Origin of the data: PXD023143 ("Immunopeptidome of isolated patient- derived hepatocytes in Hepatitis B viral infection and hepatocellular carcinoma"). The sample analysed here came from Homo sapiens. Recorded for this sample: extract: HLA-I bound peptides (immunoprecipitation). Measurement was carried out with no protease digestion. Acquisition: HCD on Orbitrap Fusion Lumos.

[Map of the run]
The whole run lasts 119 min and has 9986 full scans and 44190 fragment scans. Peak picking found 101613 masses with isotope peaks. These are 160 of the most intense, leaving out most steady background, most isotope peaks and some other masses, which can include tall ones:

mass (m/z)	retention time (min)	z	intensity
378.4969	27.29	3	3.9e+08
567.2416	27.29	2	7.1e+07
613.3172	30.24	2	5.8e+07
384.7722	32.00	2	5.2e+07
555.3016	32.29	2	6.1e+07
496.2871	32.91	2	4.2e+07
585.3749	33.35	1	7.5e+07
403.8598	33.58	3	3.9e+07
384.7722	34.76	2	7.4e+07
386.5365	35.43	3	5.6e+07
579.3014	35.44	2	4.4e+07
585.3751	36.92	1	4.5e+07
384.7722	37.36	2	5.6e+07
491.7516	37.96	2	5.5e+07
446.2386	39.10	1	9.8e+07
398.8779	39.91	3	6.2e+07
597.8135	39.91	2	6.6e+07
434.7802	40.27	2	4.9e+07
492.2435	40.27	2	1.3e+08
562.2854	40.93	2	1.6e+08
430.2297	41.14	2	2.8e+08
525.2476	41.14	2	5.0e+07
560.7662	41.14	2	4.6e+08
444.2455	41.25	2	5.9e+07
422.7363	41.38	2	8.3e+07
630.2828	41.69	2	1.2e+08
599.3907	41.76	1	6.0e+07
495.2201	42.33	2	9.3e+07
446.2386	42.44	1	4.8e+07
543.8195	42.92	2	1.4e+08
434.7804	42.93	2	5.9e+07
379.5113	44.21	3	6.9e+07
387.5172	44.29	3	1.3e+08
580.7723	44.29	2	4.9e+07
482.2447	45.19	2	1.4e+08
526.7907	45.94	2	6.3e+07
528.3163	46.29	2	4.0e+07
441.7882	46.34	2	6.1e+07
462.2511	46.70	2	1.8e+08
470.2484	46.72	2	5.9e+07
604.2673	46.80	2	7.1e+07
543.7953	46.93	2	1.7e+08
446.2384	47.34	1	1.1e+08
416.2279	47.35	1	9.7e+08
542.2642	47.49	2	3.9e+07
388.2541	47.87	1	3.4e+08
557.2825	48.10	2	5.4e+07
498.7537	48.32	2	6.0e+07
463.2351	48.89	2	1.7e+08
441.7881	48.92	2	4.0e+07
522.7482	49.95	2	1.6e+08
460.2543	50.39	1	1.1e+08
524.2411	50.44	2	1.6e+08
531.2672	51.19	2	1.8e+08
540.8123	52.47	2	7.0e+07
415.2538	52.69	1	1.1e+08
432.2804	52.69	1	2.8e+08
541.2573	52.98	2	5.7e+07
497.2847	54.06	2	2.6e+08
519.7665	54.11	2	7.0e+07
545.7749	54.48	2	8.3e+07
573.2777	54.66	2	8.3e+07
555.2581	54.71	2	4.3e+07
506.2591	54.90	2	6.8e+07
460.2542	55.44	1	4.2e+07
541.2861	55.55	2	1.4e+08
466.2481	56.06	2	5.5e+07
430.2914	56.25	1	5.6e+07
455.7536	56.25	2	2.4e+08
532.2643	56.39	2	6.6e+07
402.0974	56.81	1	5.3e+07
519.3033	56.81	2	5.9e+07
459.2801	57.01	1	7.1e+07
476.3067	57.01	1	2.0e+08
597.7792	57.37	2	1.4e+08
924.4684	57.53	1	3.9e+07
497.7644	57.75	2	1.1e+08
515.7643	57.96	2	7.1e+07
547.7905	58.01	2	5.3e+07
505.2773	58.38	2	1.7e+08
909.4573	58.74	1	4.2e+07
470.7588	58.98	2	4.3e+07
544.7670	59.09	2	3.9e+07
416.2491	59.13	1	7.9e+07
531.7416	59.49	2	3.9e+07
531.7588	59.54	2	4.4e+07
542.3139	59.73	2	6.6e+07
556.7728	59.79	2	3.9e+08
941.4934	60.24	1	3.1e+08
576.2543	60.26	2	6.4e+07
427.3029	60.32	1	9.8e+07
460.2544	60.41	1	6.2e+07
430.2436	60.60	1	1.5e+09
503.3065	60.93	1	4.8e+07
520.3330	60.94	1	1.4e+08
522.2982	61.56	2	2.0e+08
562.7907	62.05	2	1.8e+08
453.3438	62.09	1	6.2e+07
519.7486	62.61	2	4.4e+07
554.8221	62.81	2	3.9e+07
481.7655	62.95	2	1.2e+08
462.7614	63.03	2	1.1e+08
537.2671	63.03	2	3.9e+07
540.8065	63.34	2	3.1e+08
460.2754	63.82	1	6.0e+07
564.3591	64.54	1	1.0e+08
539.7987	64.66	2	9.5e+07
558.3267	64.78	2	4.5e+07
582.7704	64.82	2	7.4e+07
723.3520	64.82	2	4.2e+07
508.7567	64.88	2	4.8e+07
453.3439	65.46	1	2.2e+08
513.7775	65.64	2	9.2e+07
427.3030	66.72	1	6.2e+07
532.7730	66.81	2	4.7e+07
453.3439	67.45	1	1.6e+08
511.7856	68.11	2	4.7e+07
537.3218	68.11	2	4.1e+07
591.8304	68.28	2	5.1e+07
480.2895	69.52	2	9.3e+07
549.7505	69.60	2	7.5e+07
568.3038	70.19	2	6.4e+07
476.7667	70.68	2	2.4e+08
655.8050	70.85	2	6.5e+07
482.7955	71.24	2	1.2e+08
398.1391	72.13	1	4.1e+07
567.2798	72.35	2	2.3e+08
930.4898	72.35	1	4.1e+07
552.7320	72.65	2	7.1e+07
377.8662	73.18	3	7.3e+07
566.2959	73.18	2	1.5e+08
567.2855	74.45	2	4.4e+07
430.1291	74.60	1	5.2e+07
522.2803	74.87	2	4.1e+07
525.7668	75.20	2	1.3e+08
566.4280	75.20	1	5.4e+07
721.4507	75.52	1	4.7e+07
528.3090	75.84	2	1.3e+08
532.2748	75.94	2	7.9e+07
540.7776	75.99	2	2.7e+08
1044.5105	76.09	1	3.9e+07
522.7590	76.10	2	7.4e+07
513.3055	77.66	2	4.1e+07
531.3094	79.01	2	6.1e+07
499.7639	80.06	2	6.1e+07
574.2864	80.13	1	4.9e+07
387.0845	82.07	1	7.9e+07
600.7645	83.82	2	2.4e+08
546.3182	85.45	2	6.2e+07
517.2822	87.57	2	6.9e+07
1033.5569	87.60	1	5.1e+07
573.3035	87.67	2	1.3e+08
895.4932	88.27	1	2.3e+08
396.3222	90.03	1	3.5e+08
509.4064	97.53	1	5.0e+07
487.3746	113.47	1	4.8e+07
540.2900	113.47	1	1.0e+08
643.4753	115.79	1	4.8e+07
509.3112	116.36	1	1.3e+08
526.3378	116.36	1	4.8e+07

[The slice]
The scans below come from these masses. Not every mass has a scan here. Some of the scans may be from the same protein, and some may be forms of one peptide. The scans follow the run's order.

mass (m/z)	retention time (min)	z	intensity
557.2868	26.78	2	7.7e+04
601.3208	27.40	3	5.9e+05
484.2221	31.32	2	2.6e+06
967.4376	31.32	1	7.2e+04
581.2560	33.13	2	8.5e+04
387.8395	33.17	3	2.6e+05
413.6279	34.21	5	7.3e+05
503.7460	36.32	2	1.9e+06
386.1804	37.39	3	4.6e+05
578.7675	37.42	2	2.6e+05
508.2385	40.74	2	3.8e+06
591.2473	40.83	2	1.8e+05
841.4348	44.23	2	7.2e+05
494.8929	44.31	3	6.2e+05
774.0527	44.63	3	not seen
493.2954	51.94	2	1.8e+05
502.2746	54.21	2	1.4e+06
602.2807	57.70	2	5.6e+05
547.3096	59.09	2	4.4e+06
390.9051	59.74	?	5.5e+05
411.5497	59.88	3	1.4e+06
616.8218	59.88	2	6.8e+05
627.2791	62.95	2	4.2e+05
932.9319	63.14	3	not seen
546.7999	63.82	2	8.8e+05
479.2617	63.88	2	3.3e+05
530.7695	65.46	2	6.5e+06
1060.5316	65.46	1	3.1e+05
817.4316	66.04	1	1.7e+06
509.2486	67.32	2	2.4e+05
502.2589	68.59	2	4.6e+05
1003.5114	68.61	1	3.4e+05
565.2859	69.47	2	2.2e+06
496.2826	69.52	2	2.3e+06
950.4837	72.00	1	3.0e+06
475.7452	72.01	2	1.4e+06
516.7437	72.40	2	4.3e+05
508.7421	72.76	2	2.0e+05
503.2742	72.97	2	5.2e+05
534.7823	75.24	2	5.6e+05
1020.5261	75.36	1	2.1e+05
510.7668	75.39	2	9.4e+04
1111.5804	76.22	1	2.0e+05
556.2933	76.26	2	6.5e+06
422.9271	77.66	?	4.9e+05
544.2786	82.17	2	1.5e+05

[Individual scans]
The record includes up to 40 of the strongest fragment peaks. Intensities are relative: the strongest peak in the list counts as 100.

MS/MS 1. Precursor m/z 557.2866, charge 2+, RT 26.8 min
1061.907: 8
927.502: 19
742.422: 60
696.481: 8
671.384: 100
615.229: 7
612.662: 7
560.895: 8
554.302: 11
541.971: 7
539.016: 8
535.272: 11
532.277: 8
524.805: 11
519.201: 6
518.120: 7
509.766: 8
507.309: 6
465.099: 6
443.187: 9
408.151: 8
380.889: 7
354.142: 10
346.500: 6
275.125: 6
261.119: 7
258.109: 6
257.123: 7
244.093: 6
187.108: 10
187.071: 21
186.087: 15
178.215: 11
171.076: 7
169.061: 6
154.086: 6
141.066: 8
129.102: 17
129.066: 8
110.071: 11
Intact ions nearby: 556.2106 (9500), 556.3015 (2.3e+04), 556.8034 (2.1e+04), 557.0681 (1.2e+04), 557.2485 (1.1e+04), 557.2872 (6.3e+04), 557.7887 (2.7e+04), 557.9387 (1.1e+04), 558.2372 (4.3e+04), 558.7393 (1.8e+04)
Assignments: {"y6+": 671.38, "y7+": 742.42, "b2+": 187.07, "y9+": 927.50, "GQ internal": 186.09, "PTRQA internal": 554.30, "b4-H2O+": 354.14, "b5+": 443.19, "GQA internal": 257.12, "b3+": 244.09, "b2-H2O+": 169.06}
Ranking:
  GEGQAPTRQAV, very likely, 90%
Source protein: Acetyl-CoA acetyltransferase, mitochondrial (ACAT1, P24752)

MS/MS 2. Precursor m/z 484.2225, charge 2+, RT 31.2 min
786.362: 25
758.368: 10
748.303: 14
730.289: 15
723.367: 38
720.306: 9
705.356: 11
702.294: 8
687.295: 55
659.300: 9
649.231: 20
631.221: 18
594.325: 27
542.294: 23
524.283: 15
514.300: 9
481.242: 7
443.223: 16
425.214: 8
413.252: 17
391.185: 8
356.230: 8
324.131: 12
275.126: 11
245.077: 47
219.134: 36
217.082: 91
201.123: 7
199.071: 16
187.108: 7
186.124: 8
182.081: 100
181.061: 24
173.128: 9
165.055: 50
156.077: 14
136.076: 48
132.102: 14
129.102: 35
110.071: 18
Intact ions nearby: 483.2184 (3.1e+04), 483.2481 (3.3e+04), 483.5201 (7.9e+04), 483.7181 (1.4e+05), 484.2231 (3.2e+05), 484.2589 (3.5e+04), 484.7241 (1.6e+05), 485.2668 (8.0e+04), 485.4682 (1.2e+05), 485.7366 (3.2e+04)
Assignments: {"y1+": 182.08, "a2+": 217.08, "b7+": 687.30, "imm(Y)": 136.08, "b2+": 245.08, "y7+": 723.37, "y6+": 594.33, "b8+": 786.36, "y7-H2O+": 705.36, "a8+": 758.37, "a7+": 659.30, "KGAV internal": 356.23, "GK internal": 186.12}
Ranking:
  DEEGKGAVY, near certain, 99%
Source protein: Proteasome subunit beta type-1 (PSMB1, P20618)

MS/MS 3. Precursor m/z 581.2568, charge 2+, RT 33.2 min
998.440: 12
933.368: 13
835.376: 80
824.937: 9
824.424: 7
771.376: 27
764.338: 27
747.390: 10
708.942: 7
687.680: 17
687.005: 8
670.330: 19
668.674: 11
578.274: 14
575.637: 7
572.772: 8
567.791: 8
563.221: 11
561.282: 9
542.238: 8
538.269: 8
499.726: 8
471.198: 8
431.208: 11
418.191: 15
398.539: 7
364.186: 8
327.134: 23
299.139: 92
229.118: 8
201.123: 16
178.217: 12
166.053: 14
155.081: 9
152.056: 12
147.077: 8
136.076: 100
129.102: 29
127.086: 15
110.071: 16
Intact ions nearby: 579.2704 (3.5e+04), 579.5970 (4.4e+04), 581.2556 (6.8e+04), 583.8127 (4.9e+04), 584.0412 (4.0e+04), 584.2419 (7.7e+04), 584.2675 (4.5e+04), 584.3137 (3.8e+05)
Assignments: {"imm(Y)": 136.08, "a2+": 299.14, "y7+": 835.38, "y6+": 764.34, "y7-CH4SO+": 771.38, "b2+": 327.13, "imm(H)": 110.07, "y7++": 418.19, "y1+": 166.05, "y4+": 578.27, "y8+": 998.44, "y3+": 431.21, "GEFH internal": 471.20, "y8++": 499.73}
Ranking:
  YYAGEFHKM[+15.9949], near certain, 99%
Source protein: 1-phosphatidylinositol 3-phosphate 5-kinase (PIKFYVE, Q9Y2I7)

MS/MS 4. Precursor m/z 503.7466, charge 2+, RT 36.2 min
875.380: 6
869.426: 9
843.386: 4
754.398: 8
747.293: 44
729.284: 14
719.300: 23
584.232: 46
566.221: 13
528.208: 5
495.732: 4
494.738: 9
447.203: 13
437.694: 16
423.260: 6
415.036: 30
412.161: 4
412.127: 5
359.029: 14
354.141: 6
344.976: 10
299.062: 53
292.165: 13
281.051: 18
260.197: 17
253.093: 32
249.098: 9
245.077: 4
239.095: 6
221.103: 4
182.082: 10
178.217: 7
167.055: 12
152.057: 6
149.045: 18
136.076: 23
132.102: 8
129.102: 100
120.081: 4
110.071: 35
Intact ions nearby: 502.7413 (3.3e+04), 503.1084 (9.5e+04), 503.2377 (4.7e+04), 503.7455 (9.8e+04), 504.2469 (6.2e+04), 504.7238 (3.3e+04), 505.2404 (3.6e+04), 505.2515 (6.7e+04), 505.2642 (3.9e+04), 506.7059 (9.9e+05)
Assignments: {"b5+": 584.23, "b6+": 747.29, "imm(H)": 110.07, "b2+": 253.09, "imm(Y)": 136.08, "a6+": 719.30, "y2+": 260.20, "b6-H2O+": 729.28, "b5-H2O+": 566.22, "YK internal": 292.17, "precursor-H2O++": 494.74, "y7+": 869.43, "y6+": 754.40, "y1+": 132.10, "y3+": 423.26, "b3+": 354.14}
Ranking:
  HDTTEYKL, near certain, 99%
Source protein: Tyrosine-protein phosphatase non-receptor type 6 (PTPN6, P29350)

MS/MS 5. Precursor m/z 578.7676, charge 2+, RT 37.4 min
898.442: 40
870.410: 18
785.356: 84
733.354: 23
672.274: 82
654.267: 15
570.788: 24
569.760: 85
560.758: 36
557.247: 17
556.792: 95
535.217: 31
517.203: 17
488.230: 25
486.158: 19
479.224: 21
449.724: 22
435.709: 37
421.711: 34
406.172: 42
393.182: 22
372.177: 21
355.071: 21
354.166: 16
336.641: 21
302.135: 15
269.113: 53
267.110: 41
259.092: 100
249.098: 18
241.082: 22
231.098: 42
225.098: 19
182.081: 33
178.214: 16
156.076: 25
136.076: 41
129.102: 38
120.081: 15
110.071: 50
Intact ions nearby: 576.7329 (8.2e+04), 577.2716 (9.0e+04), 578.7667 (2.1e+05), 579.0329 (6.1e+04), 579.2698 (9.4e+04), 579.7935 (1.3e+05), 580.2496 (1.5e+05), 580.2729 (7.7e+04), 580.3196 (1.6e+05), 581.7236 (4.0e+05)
Assignments: {"b2+": 259.09, "precursor-H2O++": 569.76, "y6+": 785.36, "y5+": 672.27, "y2+": 269.11, "imm(H)": 110.07, "y3+": 406.17, "a2+": 231.10, "HE internal": 267.11, "imm(Y)": 136.08, "y7+": 898.44, "b7-H2O++": 435.71, "y1+": 182.08, "y4+": 535.22, "b8++": 488.23, "b6-H2O+": 733.35, "y6++": 393.18, "b2-H2O+": 241.08, "y7++": 449.72, "y5++": 336.64, "b3+": 372.18, "b8-H2O++": 479.22, "HS internal": 225.10, "b7-H2O+": 870.41, "HE-H2O internal": 249.10, "y4-H2O+": 517.20, "b3-H2O+": 354.17, "y5-H2O+": 654.27}
Ranking:
  EEILHEHSY, near certain, 99%
Source protein: Actin-related protein 5 (ACTR5, Q9H9F9)

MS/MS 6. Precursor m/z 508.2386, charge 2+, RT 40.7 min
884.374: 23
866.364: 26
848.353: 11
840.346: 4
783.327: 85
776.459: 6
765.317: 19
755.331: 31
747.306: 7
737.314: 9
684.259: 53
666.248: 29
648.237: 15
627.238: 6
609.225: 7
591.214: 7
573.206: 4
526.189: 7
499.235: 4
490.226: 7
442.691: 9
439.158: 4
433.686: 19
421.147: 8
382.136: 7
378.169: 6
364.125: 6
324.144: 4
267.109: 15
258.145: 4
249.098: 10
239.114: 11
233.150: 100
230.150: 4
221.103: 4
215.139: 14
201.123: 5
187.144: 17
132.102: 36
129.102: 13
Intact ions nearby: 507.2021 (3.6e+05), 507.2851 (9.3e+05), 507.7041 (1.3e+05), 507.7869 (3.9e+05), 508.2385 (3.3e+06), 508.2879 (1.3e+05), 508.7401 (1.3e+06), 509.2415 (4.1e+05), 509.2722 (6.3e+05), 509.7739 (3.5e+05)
Assignments: {"y2+": 233.15, "b8+": 783.33, "b7+": 684.26, "y1+": 132.10, "a8+": 755.33, "b7-H2O+": 666.25, "b9-H2O+": 866.36, "b9+": 884.37, "b8-H2O+": 765.32, "b9-H2O++": 433.69, "b2+": 267.11, "y2-H2O+": 215.14, "a2+": 239.11, "b2-H2O+": 249.10, "b9++": 442.69, "b4-H2O+": 421.15, "b3+": 382.14, "b6-H2O+": 609.23, "b5+": 526.19, "b3-H2O+": 364.13, "b6+": 627.24, "VT internal": 201.12, "b4+": 439.16, "TGV internal": 258.15, "precursor-H2O++": 499.24}
Ranking:
  EHDGSTGVTI, near certain, 99%
Source protein: Zinc finger Y-chromosomal protein (ZFY, P08048)

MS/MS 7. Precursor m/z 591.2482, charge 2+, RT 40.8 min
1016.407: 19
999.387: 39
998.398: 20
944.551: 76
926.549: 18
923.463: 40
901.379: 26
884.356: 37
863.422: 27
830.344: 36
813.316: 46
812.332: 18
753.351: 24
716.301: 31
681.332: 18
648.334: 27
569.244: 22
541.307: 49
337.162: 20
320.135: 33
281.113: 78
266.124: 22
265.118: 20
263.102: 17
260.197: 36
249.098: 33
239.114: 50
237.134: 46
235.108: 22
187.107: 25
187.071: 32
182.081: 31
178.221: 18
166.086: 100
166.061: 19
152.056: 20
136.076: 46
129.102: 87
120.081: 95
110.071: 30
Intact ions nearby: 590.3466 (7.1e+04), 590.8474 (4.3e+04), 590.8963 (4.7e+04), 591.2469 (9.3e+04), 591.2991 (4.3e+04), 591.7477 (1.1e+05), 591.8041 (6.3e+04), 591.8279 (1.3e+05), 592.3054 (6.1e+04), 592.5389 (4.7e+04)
Assignments: {"y1+": 166.09, "imm(F)": 120.08, "y2+": 281.11, "imm(Y)": 136.08, "b7-NH3+": 813.32, "b9-NH3+": 999.39, "b8-NH3+": 884.36, "b7+": 830.34, "b3-NH3+": 320.14, "b2-NH3+": 249.10, "AD internal": 187.07, "b6+": 716.30, "imm(H)": 110.07, "b8+": 901.38, "AY internal": 235.11, "b2+": 266.12, "b5-H2O+": 569.24, "b3+": 337.16, "b9-H2O+": 998.40, "b9+": 1016.41, "b7-H2O+": 812.33, "y2-H2O+": 263.10}
Ranking:
  QHAYSENADF, near certain, 99%
Source protein: Thyroxine-binding globulin (SERPINA7, P05543)

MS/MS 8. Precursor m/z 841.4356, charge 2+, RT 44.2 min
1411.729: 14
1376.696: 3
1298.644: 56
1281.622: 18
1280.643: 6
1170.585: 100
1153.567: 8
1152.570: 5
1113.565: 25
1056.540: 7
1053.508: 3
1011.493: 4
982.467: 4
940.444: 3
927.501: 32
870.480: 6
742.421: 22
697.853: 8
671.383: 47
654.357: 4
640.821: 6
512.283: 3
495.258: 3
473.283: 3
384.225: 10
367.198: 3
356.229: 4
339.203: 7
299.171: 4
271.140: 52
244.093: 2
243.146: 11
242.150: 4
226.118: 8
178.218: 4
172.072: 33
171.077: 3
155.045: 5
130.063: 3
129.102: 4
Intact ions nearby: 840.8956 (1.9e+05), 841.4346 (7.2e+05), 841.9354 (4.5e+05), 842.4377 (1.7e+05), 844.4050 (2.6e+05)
Relative to scan 1, this peptide measures about 568.30 Da heavier. Recurring here: scan 1's y6+, y7+ and y9+. Shifted by that mass: that scan's b5+ to 1011.49 (b11+ here).
Assignments: {"y12+": 1170.59, "y13+": 1298.64, "b3+": 271.14, "y6+": 671.38, "b2+": 172.07, "y9+": 927.50, "y11+": 1113.57, "y7+": 742.42, "y13-NH3+": 1281.62, "y14+": 1411.73, "a3+": 243.15, "b4+": 384.23, "y12-NH3+": 1153.57, "y14-NH3++": 697.85, "y10+": 1056.54, "y13-H2O+": 1280.64, "y13-H2O++": 640.82, "y8+": 870.48, "b2-NH3+": 155.05, "y12-H2O+": 1152.57, "LQ internal": 242.15, "a4+": 356.23, "y6-NH3+": 654.36, "y3-H2O+": 299.17, "b11+": 1011.49, "y4+": 473.28, "b5-NH3+": 495.26, "b4-NH3+": 367.20, "b5+": 512.28, "b10+": 940.44, "GGE internal": 244.09}
Ranking:
  GNVLQGGEGQAPTRQAV, near certain, 99%
Source protein: Acetyl-CoA acetyltransferase, mitochondrial (ACAT1, P24752)

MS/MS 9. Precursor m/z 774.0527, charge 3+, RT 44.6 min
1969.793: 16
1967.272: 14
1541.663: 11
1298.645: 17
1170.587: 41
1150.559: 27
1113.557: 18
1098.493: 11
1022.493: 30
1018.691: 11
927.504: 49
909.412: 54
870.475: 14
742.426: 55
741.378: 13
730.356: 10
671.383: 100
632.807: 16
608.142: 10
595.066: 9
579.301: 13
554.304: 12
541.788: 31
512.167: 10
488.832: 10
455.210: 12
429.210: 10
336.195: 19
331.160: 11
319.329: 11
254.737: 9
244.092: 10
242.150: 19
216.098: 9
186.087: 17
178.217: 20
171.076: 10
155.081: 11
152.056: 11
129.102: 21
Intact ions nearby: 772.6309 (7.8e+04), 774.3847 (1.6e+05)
Compared with scan 8, the neutral mass is about 638.28 Da heavier. Shared peaks include that scan's y6+, y7+, y8+, y9+, y11+, y12+ and y13+. Shifted by that mass: scan 8's b3+ to 909.41 (b8+ here), b4+ to 1022.49 (b9+ here), b5+ to 1150.56 (b10+ here).
Assignments: {"y6+": 671.38, "y7+": 742.43, "b8+": 909.41, "y9+": 927.50, "y12+": 1170.59, "b9+": 1022.49, "b10+": 1150.56, "LQ internal": 242.15, "y6++": 336.20, "y11+": 1113.56, "y13+": 1298.65, "QG internal": 186.09, "b12++": 632.81, "y8+": 870.48, "b8++": 455.21, "PTRQA internal": 554.30, "GGE internal": 244.09}
Ranking:
  KEAYM[+15.9949]GNVLQGGEGQAPTRQAV, very likely, 90%
Source protein: Acetyl-CoA acetyltransferase, mitochondrial (ACAT1, P24752)

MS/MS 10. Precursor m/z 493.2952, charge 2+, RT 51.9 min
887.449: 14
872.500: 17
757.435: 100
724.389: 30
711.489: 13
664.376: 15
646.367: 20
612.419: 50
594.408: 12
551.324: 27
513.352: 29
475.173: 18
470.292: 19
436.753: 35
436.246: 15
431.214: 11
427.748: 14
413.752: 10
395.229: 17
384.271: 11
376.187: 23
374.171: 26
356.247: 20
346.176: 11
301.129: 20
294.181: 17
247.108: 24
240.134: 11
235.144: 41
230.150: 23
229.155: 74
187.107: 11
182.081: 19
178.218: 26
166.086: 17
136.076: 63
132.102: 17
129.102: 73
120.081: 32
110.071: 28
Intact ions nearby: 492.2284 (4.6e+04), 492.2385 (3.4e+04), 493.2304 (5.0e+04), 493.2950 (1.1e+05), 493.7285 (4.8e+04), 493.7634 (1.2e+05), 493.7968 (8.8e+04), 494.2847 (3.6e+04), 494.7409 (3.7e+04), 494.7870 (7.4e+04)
Assignments: {"b6+": 757.44, "y2+": 229.16, "imm(Y)": 136.08, "y5+": 612.42, "y4+": 513.35, "b3+": 374.17, "a2+": 247.11, "y6++": 356.25, "y1+": 132.10, "b7++": 427.75, "y6+": 711.49, "a3+": 346.18, "VRK internal": 384.27}
Ranking:
  [-17.0265]-QYVVRKPL, near certain, 99%
Source protein: Small ribosomal subunit protein eS6 (RPS6, P62753)

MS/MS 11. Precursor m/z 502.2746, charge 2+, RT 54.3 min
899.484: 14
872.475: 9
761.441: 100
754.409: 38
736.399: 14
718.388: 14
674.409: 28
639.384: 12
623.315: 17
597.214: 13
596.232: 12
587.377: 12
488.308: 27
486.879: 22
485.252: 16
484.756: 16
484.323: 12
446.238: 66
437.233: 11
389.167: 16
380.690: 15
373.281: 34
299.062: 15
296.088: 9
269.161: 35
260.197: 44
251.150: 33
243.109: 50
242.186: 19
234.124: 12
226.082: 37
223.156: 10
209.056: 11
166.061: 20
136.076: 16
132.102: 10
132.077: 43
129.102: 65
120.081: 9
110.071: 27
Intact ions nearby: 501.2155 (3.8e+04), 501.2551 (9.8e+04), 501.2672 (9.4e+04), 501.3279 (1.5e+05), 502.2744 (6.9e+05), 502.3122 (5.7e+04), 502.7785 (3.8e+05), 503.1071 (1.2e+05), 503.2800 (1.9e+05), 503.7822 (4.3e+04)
Assignments: {"y7+": 761.44, "b2+": 243.11, "y2+": 260.20, "b2-NH3+": 226.08, "y3+": 373.28, "y6+": 674.41, "y4+": 488.31, "y2-H2O+": 242.19, "SSVD internal": 389.17, "y5+": 587.38, "y1+": 132.10, "y8-NH3+": 872.48}
Ranking:
  NQSSVDLKL, near certain, 99%
Source protein: Nuclear exosome regulator NRDE2 (NRDE2, Q9H7Z3)

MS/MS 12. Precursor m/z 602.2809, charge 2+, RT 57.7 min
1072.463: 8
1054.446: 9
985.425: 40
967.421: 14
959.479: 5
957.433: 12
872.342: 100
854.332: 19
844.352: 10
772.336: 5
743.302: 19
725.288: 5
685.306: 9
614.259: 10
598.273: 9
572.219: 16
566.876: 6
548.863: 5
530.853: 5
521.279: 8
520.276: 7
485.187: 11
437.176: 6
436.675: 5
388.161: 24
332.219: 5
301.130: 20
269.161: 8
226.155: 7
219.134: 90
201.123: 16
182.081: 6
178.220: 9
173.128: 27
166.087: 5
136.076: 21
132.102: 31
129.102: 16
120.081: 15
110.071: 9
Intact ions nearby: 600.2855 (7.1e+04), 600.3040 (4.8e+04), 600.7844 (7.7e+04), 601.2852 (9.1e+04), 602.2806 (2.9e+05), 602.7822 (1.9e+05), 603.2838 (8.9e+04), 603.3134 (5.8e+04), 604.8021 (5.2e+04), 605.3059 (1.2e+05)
Assignments: {"b7+": 872.34, "y2+": 219.13, "b8+": 985.43, "y1+": 132.10, "b3+": 388.16, "imm(Y)": 136.08, "b2+": 301.13, "b7-H2O+": 854.33, "b6+": 743.30, "y2-H2O+": 201.12, "b8-H2O+": 967.42, "a8+": 957.43, "PEEE internal": 485.19, "b5+": 614.26, "a7+": 844.35, "b9-H2O+": 1054.45, "PEEEI internal": 598.27, "PEEEIS internal": 685.31, "imm(H)": 110.07, "b9+": 1072.46, "b6-H2O+": 725.29, "b7++": 436.68, "y3+": 332.22}
Ranking:
  YHSPEEEISL, near certain, 99%
Source protein: Glutamine-dependent NAD(+) synthetase (NADSYN1, Q6IA69)

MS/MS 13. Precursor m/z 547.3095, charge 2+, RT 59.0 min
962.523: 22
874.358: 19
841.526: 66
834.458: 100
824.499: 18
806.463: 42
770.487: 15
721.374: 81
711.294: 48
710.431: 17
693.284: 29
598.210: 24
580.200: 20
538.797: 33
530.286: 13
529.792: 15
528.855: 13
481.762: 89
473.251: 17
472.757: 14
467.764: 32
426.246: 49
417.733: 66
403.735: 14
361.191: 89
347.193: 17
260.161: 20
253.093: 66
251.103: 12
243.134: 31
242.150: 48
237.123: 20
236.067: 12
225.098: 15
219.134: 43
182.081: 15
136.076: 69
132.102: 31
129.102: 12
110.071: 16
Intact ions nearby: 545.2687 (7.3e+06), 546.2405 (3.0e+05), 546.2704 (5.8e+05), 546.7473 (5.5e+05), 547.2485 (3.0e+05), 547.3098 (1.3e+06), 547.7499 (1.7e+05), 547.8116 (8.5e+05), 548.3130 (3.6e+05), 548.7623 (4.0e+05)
Assignments: {"b7+": 834.46, "b6++": 361.19, "b8++": 481.76, "b6+": 721.37, "b2+": 253.09, "b7++": 417.73, "y7+": 841.53, "y2-H2O+": 242.15, "a7+": 806.46, "precursor-NH3++": 538.80, "y1+": 132.10, "y2-NH3+": 243.13, "b8+": 962.52, "y2+": 260.16, "y7-NH3+": 824.50, "b8-NH3++": 473.25, "imm(H)": 110.07, "y6+": 770.49, "a2+": 225.10, "b8-H2O++": 472.76}
Ranking:
  DHARLQLQL, near certain, 99%
Source protein: Major vault protein (MVP, Q14764)

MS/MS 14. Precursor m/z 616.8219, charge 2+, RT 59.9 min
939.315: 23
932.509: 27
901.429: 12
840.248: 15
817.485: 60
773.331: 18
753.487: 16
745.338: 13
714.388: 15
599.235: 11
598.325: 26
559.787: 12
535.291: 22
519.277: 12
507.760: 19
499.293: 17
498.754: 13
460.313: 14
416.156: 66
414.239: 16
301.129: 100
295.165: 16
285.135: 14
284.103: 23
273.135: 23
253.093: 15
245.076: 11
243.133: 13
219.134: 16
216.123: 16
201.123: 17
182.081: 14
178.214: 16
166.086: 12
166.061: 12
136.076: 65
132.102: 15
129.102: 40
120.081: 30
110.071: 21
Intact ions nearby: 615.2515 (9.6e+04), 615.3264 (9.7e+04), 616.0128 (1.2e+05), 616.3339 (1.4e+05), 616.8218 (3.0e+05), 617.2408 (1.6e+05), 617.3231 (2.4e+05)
Assignments: {"b2+": 301.13, "b3+": 416.16, "imm(Y)": 136.08, "y7+": 817.49, "y8+": 932.51, "a2+": 273.14, "y9++": 535.29, "imm(H)": 110.07, "b8++": 507.76, "b6+": 773.33, "y2-H2O+": 201.12, "y7-CH4SO+": 753.49, "y2+": 219.13, "y1+": 132.10, "HD internal": 253.09, "y4+": 460.31, "b8-H2O++": 498.75, "a6+": 745.34, "b7+": 901.43}
Ranking:
  YHDPM[+15.9949]LKLSI, near certain, 99%
Source protein: Neuroepithelial cell-transforming gene 1 protein (NET1, Q7Z628) (or a close relative)

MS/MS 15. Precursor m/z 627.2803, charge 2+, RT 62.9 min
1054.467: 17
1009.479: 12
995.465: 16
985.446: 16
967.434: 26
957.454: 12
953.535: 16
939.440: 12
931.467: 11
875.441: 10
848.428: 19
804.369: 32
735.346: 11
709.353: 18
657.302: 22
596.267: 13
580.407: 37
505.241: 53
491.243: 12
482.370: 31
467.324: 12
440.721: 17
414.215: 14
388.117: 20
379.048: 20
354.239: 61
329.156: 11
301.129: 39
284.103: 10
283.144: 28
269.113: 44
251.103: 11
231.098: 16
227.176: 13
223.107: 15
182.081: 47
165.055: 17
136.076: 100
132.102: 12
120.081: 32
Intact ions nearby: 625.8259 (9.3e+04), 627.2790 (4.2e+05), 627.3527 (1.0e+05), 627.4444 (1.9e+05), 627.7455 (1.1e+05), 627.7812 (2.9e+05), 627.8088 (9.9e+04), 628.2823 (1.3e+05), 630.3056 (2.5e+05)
Assignments: {"imm(Y)": 136.08, "y1+": 182.08, "y2+": 269.11, "imm(F)": 120.08, "b6-H2O+": 804.37, "b7-H2O+": 967.43, "b5-H2O+": 657.30, "b3-H2O+": 388.12, "y6+": 848.43, "b8-H2O+": 1054.47, "a2+": 231.10, "y7+": 995.47, "b7+": 985.45, "a7+": 957.45, "y5+": 735.35, "y7-CH4SO+": 931.47, "b5-H2O++": 329.16, "y2-H2O+": 251.10}
Ranking:
  EEM[+15.9949]LRFYSY, near certain, 99%
Source protein: Acyl-CoA-binding domain-containing protein 4 (ACBD4, Q8NC06)

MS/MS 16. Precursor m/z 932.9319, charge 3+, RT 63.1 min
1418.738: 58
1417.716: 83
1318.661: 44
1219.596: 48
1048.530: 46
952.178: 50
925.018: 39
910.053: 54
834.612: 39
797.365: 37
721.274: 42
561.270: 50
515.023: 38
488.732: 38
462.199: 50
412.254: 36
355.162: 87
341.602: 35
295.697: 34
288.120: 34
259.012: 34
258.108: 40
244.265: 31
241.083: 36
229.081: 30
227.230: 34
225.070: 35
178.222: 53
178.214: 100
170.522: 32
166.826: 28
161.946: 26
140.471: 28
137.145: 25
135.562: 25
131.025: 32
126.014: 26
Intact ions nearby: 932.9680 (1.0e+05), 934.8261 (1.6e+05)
Assignments: -
Ranking: none found

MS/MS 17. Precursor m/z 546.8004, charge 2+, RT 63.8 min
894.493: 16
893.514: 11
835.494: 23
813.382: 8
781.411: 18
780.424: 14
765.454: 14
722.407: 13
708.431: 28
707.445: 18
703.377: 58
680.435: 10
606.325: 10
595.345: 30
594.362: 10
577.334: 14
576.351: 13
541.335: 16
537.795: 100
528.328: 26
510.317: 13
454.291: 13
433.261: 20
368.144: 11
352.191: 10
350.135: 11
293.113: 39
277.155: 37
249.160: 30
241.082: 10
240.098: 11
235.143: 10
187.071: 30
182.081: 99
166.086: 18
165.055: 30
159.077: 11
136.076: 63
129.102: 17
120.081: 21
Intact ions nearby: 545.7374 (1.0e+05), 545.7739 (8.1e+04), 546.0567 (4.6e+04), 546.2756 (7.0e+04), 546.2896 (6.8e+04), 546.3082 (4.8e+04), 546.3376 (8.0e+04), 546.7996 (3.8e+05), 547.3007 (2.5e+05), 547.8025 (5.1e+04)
Assignments: {"precursor-H2O++": 537.80, "y1+": 182.08, "imm(Y)": 136.08, "y2-H2O+": 293.11, "b5-NH3+": 595.35, "GE internal": 187.07, "b6-NH3+": 708.43, "y7+": 835.49, "b6-H2O+": 707.45, "b8-NH3+": 894.49, "b7-NH3+": 765.45, "y6+": 722.41, "GE-CO internal": 159.08, "b2-H2O+": 240.10, "y3-H2O+": 350.14, "y3+": 368.14, "b8-H2O+": 893.51, "b2-NH3+": 241.08, "b5-H2O+": 594.36}
Ranking:
  QELKLIGEY, near certain, 99%
Source protein: Small ribosomal subunit protein uS4 (RPS9, P46781)

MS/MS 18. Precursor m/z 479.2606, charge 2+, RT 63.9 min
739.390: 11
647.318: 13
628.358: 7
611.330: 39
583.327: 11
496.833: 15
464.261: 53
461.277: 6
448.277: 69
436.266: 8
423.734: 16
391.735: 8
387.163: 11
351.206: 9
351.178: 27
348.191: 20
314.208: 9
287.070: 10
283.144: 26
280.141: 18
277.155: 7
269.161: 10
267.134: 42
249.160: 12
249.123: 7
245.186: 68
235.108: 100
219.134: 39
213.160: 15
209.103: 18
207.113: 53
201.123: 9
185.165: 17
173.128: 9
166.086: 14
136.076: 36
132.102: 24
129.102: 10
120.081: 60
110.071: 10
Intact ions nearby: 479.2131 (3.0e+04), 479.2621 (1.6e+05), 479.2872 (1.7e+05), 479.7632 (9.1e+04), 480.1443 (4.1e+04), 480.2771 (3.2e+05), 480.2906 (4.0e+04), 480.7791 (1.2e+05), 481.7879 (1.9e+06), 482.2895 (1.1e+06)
Assignments: {"imm(F)": 120.08, "b5+": 464.26, "b6+": 611.33, "y2+": 219.13, "b4+": 351.18, "y1+": 132.10, "b3+": 280.14, "b2+": 209.10, "b7+": 739.39, "imm(H)": 110.07, "y2-H2O+": 201.12, "a5+": 436.27}
Ranking:
  AHAAIFQSL, near certain, 99%
Source protein: Kinase non-catalytic C-lobe domain-containing protein 1 (KNDC1, Q76NI1)

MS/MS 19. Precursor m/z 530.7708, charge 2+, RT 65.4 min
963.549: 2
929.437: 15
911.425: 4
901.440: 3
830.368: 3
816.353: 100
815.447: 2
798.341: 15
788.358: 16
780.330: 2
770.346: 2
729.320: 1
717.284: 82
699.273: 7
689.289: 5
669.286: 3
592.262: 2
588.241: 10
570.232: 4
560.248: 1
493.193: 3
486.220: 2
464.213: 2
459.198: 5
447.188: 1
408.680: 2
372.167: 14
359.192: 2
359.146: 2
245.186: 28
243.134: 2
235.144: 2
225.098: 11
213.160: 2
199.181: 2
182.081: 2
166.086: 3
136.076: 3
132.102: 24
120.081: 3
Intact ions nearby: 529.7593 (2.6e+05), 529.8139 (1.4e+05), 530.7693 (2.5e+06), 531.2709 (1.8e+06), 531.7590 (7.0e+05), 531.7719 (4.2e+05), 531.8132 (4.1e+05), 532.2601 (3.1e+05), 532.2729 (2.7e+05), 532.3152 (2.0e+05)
Assignments: {"b7+": 816.35, "b6+": 717.28, "y2+": 245.19, "y1+": 132.10, "a7+": 788.36, "b8+": 929.44, "b7-H2O+": 798.34, "b3+": 372.17, "b2+": 225.10, "b5+": 588.24, "b6-H2O+": 699.27, "a6+": 689.29, "b4+": 459.20, "b5-H2O+": 570.23, "b8-H2O+": 911.43, "FSEE internal": 493.19, "a8+": 901.44, "imm(F)": 120.08, "b6++": 359.15, "b7++": 408.68, "VL internal": 213.16, "a5+": 560.25}
Ranking:
  SHFSEEVLL, near certain, 99%
Source protein: Solute carrier family 67 member A1 (SLC67A1, Q96BI1)

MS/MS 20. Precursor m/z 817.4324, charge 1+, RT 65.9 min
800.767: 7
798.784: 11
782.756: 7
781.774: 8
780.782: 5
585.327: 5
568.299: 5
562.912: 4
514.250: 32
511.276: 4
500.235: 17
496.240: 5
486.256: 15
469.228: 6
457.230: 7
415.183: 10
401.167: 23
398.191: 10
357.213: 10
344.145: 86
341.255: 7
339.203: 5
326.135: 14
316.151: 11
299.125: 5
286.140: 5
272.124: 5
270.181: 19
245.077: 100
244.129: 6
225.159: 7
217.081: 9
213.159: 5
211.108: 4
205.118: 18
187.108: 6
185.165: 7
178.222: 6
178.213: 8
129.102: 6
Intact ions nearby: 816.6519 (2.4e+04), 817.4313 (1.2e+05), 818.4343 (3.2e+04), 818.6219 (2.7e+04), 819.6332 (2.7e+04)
Assignments: {"b2+": 245.08, "b3+": 344.15, "b5+": 514.25, "VIG internal": 270.18, "y2+": 205.12, "a5+": 486.26, "a3+": 316.15, "IGVS internal": 357.21, "a2+": 217.08, "b4+": 457.23, "VI-CO internal": 185.17, "GVS internal": 244.13, "y2-H2O+": 187.11, "b5-H2O+": 496.24, "VI internal": 213.16}
Ranking:
  DEVIGVSV, near certain, 99%
Source protein: Eukaryotic translation initiation factor 4E type 3 (EIF4E3, Q8N5X7)

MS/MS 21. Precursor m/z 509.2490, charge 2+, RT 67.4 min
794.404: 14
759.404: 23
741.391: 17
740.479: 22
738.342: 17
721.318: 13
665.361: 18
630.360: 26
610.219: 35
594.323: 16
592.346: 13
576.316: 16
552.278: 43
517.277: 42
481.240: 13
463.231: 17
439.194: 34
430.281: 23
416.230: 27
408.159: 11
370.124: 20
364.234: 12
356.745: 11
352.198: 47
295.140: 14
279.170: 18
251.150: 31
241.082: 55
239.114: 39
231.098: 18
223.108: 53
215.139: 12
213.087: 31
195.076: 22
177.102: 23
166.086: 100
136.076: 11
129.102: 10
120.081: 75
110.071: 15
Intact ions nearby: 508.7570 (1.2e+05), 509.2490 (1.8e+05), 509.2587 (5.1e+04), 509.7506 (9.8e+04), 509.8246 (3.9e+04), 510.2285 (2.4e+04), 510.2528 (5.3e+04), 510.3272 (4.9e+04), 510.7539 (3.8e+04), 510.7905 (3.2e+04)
Assignments: {"y1+": 166.09, "imm(F)": 120.08, "b2-H2O+": 241.08, "LTH internal": 352.20, "y4+": 517.28, "TH internal": 239.11, "HI internal": 251.15, "y3+": 416.23, "y5+": 630.36, "y6+": 759.40, "b3-H2O+": 370.12, "y2+": 279.17, "a2+": 231.10, "y6-H2O+": 741.39, "imm(H)": 110.07, "ELTH internal": 481.24, "b6-H2O+": 721.32, "LT internal": 215.14}
Ranking:
  EEELTHIF, near certain, 99%
Source protein: Neuroepithelial cell-transforming gene 1 protein (NET1, Q7Z628)

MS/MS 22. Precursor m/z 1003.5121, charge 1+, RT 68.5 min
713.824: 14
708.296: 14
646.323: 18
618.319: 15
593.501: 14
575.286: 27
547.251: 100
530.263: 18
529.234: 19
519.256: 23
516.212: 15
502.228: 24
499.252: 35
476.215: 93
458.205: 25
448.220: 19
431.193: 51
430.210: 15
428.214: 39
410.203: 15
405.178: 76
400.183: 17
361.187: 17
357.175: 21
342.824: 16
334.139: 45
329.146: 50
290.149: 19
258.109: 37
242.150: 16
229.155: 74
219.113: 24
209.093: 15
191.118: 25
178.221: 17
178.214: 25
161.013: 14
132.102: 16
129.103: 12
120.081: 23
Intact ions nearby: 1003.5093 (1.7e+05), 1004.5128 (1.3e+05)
Assignments: {"b6+": 547.25, "b5+": 476.22, "b4+": 405.18, "y2+": 229.16, "ADAA internal": 329.15, "FAD internal": 334.14, "ADA internal": 258.11, "b5-H2O+": 458.21, "a2+": 191.12, "b2+": 219.11, "a6+": 519.26, "imm(F)": 120.08, "DAAV internal": 357.18, "b3+": 290.15, "a5+": 448.22, "b7+": 646.32, "y1+": 132.10, "AAV internal": 242.15}
Ranking:
  AFADAAVEPI, near certain, 99%
Source protein: Acetyl-CoA acetyltransferase, mitochondrial (ACAT1, P24752)

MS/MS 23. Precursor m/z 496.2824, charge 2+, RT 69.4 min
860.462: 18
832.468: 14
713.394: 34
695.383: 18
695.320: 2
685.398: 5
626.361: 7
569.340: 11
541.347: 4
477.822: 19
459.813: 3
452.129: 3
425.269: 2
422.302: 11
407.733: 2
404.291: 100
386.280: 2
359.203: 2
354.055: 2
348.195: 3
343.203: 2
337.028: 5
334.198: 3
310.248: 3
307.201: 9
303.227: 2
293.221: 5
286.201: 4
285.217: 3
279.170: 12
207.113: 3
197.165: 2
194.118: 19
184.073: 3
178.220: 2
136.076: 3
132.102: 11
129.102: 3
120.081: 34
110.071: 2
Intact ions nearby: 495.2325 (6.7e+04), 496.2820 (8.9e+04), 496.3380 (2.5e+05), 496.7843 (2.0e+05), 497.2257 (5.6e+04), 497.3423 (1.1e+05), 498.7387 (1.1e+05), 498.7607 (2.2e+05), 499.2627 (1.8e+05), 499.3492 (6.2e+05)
Assignments: {"imm(F)": 120.08, "b7+": 713.39, "b7-H2O+": 695.38, "b8+": 860.46, "a8+": 832.47, "y2+": 279.17, "b5+": 569.34, "y1+": 132.10, "b6+": 626.36, "a7+": 685.40, "a5+": 541.35, "y3-H2O+": 348.20, "b3+": 359.20}
Ranking:
  TRTPIGSFL, very likely, 90%
Source protein: Acetyl-CoA acetyltransferase, mitochondrial (ACAT1, P24752)

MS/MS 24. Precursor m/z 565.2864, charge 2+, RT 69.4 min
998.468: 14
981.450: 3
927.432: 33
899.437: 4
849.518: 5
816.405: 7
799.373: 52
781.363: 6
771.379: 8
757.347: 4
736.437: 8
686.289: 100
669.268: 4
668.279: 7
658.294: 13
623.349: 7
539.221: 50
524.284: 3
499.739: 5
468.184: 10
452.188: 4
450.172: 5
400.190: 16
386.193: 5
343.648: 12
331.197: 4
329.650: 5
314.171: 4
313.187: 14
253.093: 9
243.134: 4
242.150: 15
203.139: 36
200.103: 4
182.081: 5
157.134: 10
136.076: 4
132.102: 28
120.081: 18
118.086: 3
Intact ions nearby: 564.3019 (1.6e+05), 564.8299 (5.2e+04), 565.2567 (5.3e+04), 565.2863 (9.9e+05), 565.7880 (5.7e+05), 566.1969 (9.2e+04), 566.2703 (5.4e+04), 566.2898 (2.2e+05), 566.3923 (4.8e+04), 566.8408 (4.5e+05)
Assignments: {"b6+": 686.29, "b7+": 799.37, "b5+": 539.22, "y2+": 203.14, "b8+": 927.43, "y1+": 132.10, "imm(F)": 120.08, "b7++": 400.19, "LQ internal": 242.15, "y3-H2O+": 313.19, "b9+": 998.47, "a6+": 658.29, "b6++": 343.65, "b4+": 468.18, "b2+": 253.09, "a7+": 771.38, "b6-H2O+": 668.28, "b7-H2O+": 781.36, "b9++": 499.74, "b4-H2O+": 450.17, "QA internal": 200.10, "a8+": 899.44, "y3+": 331.20, "b6-NH3+": 669.27, "y3-NH3+": 314.17, "b9-NH3+": 981.45}
Ranking:
  DHSQAFLQAI, near certain, 99%
Source protein: E3 ubiquitin-protein ligase HERC2 (HERC2, O95714) (or a close relative)

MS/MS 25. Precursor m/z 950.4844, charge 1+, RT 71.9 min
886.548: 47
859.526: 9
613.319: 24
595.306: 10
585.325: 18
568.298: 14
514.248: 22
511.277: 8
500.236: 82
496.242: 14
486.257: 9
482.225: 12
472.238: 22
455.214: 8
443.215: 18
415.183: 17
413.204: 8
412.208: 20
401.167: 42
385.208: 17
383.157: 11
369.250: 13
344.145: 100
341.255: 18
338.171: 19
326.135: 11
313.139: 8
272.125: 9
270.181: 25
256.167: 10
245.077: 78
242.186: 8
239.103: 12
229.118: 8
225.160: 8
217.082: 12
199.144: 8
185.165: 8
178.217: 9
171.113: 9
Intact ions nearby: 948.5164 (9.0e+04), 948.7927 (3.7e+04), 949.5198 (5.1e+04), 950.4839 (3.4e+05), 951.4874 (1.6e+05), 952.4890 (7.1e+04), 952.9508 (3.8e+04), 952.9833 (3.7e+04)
Assignments: {"b3+": 344.15, "b5+": 500.24, "b2+": 245.08, "VGI internal": 270.18, "b6+": 613.32, "a5+": 472.24, "y3+": 338.17, "b4+": 443.22, "a6+": 585.33, "EVVG internal": 385.21, "VVGI internal": 369.25, "b5-H2O+": 482.23, "y2+": 239.10, "a2+": 217.08, "VVG internal": 256.17, "b6-H2O+": 595.31, "GI internal": 171.11, "VV internal": 199.14, "EV internal": 229.12}
Ranking:
  DEVVGIVGY, near certain, 99%
Source protein: 5'-nucleotidase (NT5E, P21589)

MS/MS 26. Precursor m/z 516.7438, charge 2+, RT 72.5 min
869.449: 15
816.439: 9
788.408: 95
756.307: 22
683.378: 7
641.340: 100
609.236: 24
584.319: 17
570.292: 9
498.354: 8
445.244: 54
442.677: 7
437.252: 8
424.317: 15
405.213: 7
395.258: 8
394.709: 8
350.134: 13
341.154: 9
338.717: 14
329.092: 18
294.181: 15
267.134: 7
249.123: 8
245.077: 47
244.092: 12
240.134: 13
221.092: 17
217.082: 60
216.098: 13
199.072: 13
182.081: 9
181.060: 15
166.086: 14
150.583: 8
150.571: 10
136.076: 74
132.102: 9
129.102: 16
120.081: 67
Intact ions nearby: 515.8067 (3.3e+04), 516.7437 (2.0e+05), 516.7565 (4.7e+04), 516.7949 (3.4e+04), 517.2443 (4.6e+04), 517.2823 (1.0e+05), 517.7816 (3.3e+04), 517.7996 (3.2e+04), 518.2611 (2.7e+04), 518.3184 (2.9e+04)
Assignments: {"y5+": 641.34, "y6+": 788.41, "imm(Y)": 136.08, "imm(F)": 120.08, "a2+": 217.08, "b2+": 245.08, "y4+": 584.32, "y1+": 182.08, "y6++": 394.71, "y3+": 437.25}
Ranking:
  DEFGFRVY, near certain, 99%
Source protein: Small G protein signaling modulator 3 (SGSM3, Q96HU1)

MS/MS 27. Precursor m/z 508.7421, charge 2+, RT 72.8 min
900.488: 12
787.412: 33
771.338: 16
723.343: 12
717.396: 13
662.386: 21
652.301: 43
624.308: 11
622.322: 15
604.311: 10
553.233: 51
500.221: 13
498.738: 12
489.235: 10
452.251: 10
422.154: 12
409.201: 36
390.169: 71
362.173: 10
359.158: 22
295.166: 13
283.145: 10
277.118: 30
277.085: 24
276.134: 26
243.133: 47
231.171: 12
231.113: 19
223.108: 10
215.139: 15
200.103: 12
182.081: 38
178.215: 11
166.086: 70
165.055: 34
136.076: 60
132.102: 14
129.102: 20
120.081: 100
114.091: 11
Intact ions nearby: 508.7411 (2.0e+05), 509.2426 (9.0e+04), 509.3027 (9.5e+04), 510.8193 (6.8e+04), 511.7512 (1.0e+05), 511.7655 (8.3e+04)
Assignments: {"imm(F)": 120.08, "b3+": 390.17, "y1+": 166.09, "imm(Y)": 136.08, "b4+": 553.23, "EI internal": 243.13, "b5+": 652.30, "y2-NH3+": 277.12, "y2-H2O+": 276.13, "b2+": 277.09, "EI-CO internal": 215.14, "b6+": 723.34, "AQ internal": 200.10, "a5+": 624.31, "b4-CH4SO+": 489.24, "a3+": 362.17}
Ranking:
  M[+15.9949]EIYVAQF, near certain, 99%
Source protein: Bridging integrator 2 (BIN2, Q9UBW5)

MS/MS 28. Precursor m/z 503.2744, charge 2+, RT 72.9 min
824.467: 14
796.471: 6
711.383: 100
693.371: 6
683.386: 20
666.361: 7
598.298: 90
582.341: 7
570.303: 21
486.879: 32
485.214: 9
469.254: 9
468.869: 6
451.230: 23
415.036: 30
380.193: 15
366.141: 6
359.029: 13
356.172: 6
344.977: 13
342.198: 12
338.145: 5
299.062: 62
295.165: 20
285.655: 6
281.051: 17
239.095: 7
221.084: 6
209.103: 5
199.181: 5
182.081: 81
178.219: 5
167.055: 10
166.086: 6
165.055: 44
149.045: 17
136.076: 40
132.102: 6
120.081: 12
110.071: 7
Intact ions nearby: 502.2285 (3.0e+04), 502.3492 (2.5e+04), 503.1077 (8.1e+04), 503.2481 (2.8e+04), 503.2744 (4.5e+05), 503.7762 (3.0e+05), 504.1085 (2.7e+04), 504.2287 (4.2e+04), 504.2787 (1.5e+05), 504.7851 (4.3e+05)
Assignments: {"b6+": 711.38, "b5+": 598.30, "y1+": 182.08, "imm(Y)": 136.08, "b4+": 451.23, "a5+": 570.30, "y2+": 295.17, "a6+": 683.39, "b3+": 380.19, "b7+": 824.47, "imm(F)": 120.08, "EHAF internal": 485.21, "HAFI internal": 469.25, "imm(H)": 110.07, "b6-H2O+": 693.37, "HAF internal": 356.17, "a7+": 796.47, "HA internal": 209.10, "EHA internal": 338.15}
Ranking:
  IEHAFILY, near certain, 99%
Source protein: STAM-binding protein (STAMBP, O95630)

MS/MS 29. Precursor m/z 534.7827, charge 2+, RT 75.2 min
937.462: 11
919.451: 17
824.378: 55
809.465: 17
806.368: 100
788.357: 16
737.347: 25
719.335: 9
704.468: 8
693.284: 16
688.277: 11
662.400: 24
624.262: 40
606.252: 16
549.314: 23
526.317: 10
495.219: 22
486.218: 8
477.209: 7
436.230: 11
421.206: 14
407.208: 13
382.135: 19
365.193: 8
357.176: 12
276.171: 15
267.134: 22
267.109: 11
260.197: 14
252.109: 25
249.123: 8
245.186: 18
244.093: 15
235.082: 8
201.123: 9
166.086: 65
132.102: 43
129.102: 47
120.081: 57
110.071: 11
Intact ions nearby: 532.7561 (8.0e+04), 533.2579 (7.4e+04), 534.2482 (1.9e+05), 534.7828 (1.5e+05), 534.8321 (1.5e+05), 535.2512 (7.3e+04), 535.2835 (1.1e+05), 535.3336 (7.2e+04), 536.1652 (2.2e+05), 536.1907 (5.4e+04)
Assignments: {"b7-H2O+": 806.37, "b7+": 824.38, "y1+": 132.10, "b5+": 624.26, "b6+": 737.35, "b4+": 495.22, "b3+": 382.14, "y2+": 245.19, "b8-H2O+": 919.45, "b5-H2O+": 606.25, "b8+": 937.46, "imm(H)": 110.07, "b2+": 267.11, "b6-H2O+": 719.34, "LS internal": 201.12, "b4-H2O+": 477.21}
Ranking:
  EHDIELSLI, near certain, 99%
Source protein: Small G protein signaling modulator 3 (SGSM3, Q96HU1)
Further peaks fit a co-eluting peptide: NHLALIFKI/2 at m/z 534.83, with b2+ 252.11, y2+ 260.20, b3+ 365.19, b4+ 436.23, b5+ 549.31, b6+ 662.40, y6+ 704.47, b7+ 809.47

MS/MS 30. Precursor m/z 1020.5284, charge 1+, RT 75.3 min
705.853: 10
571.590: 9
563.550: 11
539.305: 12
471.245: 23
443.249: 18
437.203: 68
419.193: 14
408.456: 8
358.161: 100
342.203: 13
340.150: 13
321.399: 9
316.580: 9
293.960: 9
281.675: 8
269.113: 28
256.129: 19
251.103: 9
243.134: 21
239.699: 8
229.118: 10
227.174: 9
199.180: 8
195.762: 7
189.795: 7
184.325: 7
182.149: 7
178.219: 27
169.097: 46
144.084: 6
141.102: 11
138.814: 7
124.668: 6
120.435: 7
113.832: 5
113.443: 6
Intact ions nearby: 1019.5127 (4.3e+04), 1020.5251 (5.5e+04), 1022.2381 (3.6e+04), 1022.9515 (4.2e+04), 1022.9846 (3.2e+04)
Assignments: {"b3+": 358.16, "y4+": 437.20, "PA internal": 169.10, "y2+": 269.11, "b4+": 471.25, "b2+": 243.13, "PAS internal": 256.13, "a4+": 443.25, "y4-H2O+": 419.19, "DLL internal": 342.20, "y3+": 340.15, "PA-CO internal": 141.10, "DL internal": 229.12, "LL internal": 227.17, "y2-H2O+": 251.10, "LL-CO internal": 199.18}
Ranking:
  IEDLLPASY, near certain, 99%
Source protein: Small G protein signaling modulator 3 (SGSM3, Q96HU1)

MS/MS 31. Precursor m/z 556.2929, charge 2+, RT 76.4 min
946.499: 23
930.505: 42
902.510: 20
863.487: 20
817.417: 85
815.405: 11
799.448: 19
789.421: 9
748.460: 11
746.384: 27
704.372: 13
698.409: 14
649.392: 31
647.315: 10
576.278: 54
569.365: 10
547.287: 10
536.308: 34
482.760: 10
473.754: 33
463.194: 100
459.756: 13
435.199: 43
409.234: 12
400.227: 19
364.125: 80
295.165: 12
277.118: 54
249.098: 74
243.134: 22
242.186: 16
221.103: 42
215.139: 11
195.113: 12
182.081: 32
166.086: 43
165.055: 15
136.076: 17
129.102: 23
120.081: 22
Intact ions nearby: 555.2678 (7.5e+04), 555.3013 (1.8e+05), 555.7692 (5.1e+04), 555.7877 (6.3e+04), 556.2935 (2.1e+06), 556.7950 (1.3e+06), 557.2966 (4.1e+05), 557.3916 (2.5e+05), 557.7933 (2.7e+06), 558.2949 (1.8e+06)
Assignments: {"b4+": 463.19, "b3+": 364.13, "b2+": 249.10, "b5+": 576.28, "y2-H2O+": 277.12, "a4+": 435.20, "y1+": 166.09, "a2+": 221.10, "y4+": 536.31, "b8++": 473.75, "y5+": 649.39, "b8+": 946.50, "imm(F)": 120.08, "LE internal": 243.13, "y7+": 863.49, "b7-H2O++": 400.23, "b7-H2O+": 799.45, "LK internal": 242.19, "b6+": 704.37, "b7++": 409.23, "y6+": 748.46, "LE-CO internal": 215.14, "precursor-H2O++": 547.29}
Ranking:
  [-17.0265]-QHDVLKLEF, near certain, 99%
Source protein: Calcium uptake protein 1, mitochondrial (MICU1, Q9BPX6)

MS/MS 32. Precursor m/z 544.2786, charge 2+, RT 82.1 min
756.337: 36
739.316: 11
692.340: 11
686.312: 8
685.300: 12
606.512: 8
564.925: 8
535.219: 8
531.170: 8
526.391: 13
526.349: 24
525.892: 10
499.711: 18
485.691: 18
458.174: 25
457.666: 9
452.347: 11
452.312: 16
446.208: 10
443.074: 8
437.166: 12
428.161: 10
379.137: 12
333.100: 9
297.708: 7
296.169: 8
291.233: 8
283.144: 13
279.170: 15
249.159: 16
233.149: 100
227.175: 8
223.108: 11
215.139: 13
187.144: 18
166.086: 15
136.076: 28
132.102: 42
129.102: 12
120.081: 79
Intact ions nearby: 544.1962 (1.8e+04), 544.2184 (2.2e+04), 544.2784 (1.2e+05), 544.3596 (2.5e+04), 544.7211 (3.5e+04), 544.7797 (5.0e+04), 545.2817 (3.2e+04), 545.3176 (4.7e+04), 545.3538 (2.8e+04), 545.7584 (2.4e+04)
Assignments: {"y2+": 233.15, "imm(F)": 120.08, "y1+": 132.10, "b6+": 756.34, "imm(Y)": 136.08, "b3+": 458.17, "a2+": 283.14, "y2-H2O+": 215.14, "b5+": 685.30, "b6-NH3+": 739.32, "b6-CH4SO+": 692.34, "M[+15.9949]INA internal": 446.21}
Ranking:
  FYM[+15.9949]INAVTL, near certain, 99%
Source protein: Unconventional myosin-Vb (MYO5B, Q9ULV0)

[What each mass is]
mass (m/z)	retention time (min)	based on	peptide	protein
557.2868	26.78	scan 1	GEGQAPTRQAV	ACAT1
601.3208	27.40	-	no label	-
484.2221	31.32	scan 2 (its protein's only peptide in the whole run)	DEEGKGAVY	PSMB1 (rests on one peptide)
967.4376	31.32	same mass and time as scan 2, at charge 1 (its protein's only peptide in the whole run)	DEEGKGAVY	PSMB1 (rests on one peptide)
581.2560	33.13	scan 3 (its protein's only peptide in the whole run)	YYAGEFHKM[+15.9949]	PIKFYVE (rests on one peptide)
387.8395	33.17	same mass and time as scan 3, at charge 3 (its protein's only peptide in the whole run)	YYAGEFHKM[+15.9949]	PIKFYVE (rests on one peptide)
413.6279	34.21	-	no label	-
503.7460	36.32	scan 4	HDTTEYKL	PTPN6
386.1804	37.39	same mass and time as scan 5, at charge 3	EEILHEHSY	ACTR5
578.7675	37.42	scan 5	EEILHEHSY	ACTR5
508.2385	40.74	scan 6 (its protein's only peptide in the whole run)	EHDGSTGVTI	ZFY (rests on one peptide)
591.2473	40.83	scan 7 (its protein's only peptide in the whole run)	QHAYSENADF	SERPINA7 (rests on one peptide)
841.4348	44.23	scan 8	GNVLQGGEGQAPTRQAV	ACAT1
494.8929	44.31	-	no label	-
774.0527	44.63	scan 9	KEAYM[+15.9949]GNVLQGGEGQAPTRQAV	ACAT1
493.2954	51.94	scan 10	[-17.0265]-QYVVRKPL	RPS6
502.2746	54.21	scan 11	NQSSVDLKL	NRDE2
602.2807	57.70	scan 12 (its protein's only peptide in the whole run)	YHSPEEEISL	NADSYN1 (rests on one peptide)
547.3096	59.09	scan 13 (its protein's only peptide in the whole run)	DHARLQLQL	MVP (rests on one peptide)
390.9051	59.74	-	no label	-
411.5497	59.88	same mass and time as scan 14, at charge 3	YHDPM[+15.9949]LKLSI	NET1 (or a close relative)
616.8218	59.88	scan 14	YHDPM[+15.9949]LKLSI	NET1 (or a close relative)
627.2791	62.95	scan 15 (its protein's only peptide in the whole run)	EEM[+15.9949]LRFYSY	ACBD4 (rests on one peptide)
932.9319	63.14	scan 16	no label	-
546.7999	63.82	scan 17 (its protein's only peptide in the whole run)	QELKLIGEY	RPS9 (rests on one peptide)
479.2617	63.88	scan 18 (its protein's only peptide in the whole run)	AHAAIFQSL	KNDC1 (rests on one peptide)
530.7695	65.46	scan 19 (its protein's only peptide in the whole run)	SHFSEEVLL	SLC67A1 (rests on one peptide)
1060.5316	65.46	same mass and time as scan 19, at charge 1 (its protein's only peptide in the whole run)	SHFSEEVLL	SLC67A1 (rests on one peptide)
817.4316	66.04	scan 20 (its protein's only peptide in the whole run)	DEVIGVSV	EIF4E3 (rests on one peptide)
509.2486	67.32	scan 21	EEELTHIF	NET1
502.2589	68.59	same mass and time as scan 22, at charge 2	AFADAAVEPI	ACAT1
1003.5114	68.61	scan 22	AFADAAVEPI	ACAT1
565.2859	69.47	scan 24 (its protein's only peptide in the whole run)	DHSQAFLQAI	HERC2 (or a close relative) (rests on one peptide)
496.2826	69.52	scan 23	TRTPIGSFL	ACAT1
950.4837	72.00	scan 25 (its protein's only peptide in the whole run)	DEVVGIVGY	NT5E (rests on one peptide)
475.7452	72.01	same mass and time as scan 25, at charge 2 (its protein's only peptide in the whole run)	DEVVGIVGY	NT5E (rests on one peptide)
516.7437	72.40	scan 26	DEFGFRVY	SGSM3
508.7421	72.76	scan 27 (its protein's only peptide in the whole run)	M[+15.9949]EIYVAQF	BIN2 (rests on one peptide)
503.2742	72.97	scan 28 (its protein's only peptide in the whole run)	IEHAFILY	STAMBP (rests on one peptide)
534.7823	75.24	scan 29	EHDIELSLI	SGSM3
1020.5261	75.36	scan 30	IEDLLPASY	SGSM3
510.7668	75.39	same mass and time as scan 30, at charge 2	IEDLLPASY	SGSM3
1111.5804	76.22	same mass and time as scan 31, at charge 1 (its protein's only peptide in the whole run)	[-17.0265]-QHDVLKLEF	MICU1 (rests on one peptide)
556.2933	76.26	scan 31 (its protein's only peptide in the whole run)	[-17.0265]-QHDVLKLEF	MICU1 (rests on one peptide)
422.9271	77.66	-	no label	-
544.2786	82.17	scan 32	FYM[+15.9949]INAVTL	MYO5B

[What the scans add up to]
- Scans 1, 8, 9, 22 and 23: 5 peptides of Acetyl-CoA acetyltransferase, mitochondrial (ACAT1, P24752). These scans cover residues 48-56, 87-108 and 314-323 of its 427 residues.
- Scans 14 and 21: 2 peptides of Neuroepithelial cell-transforming gene 1 protein (NET1, Q7Z628). These scans cover residues 200-209 and 212-219 of its 596 residues. 1 of the peptides could also come from a close relative.
- Scans 26, 29 and 30: 3 peptides of Small G protein signaling modulator 3 (SGSM3, Q96HU1). These scans cover residues 43-50, 228-236 and 268-276 of its 749 residues.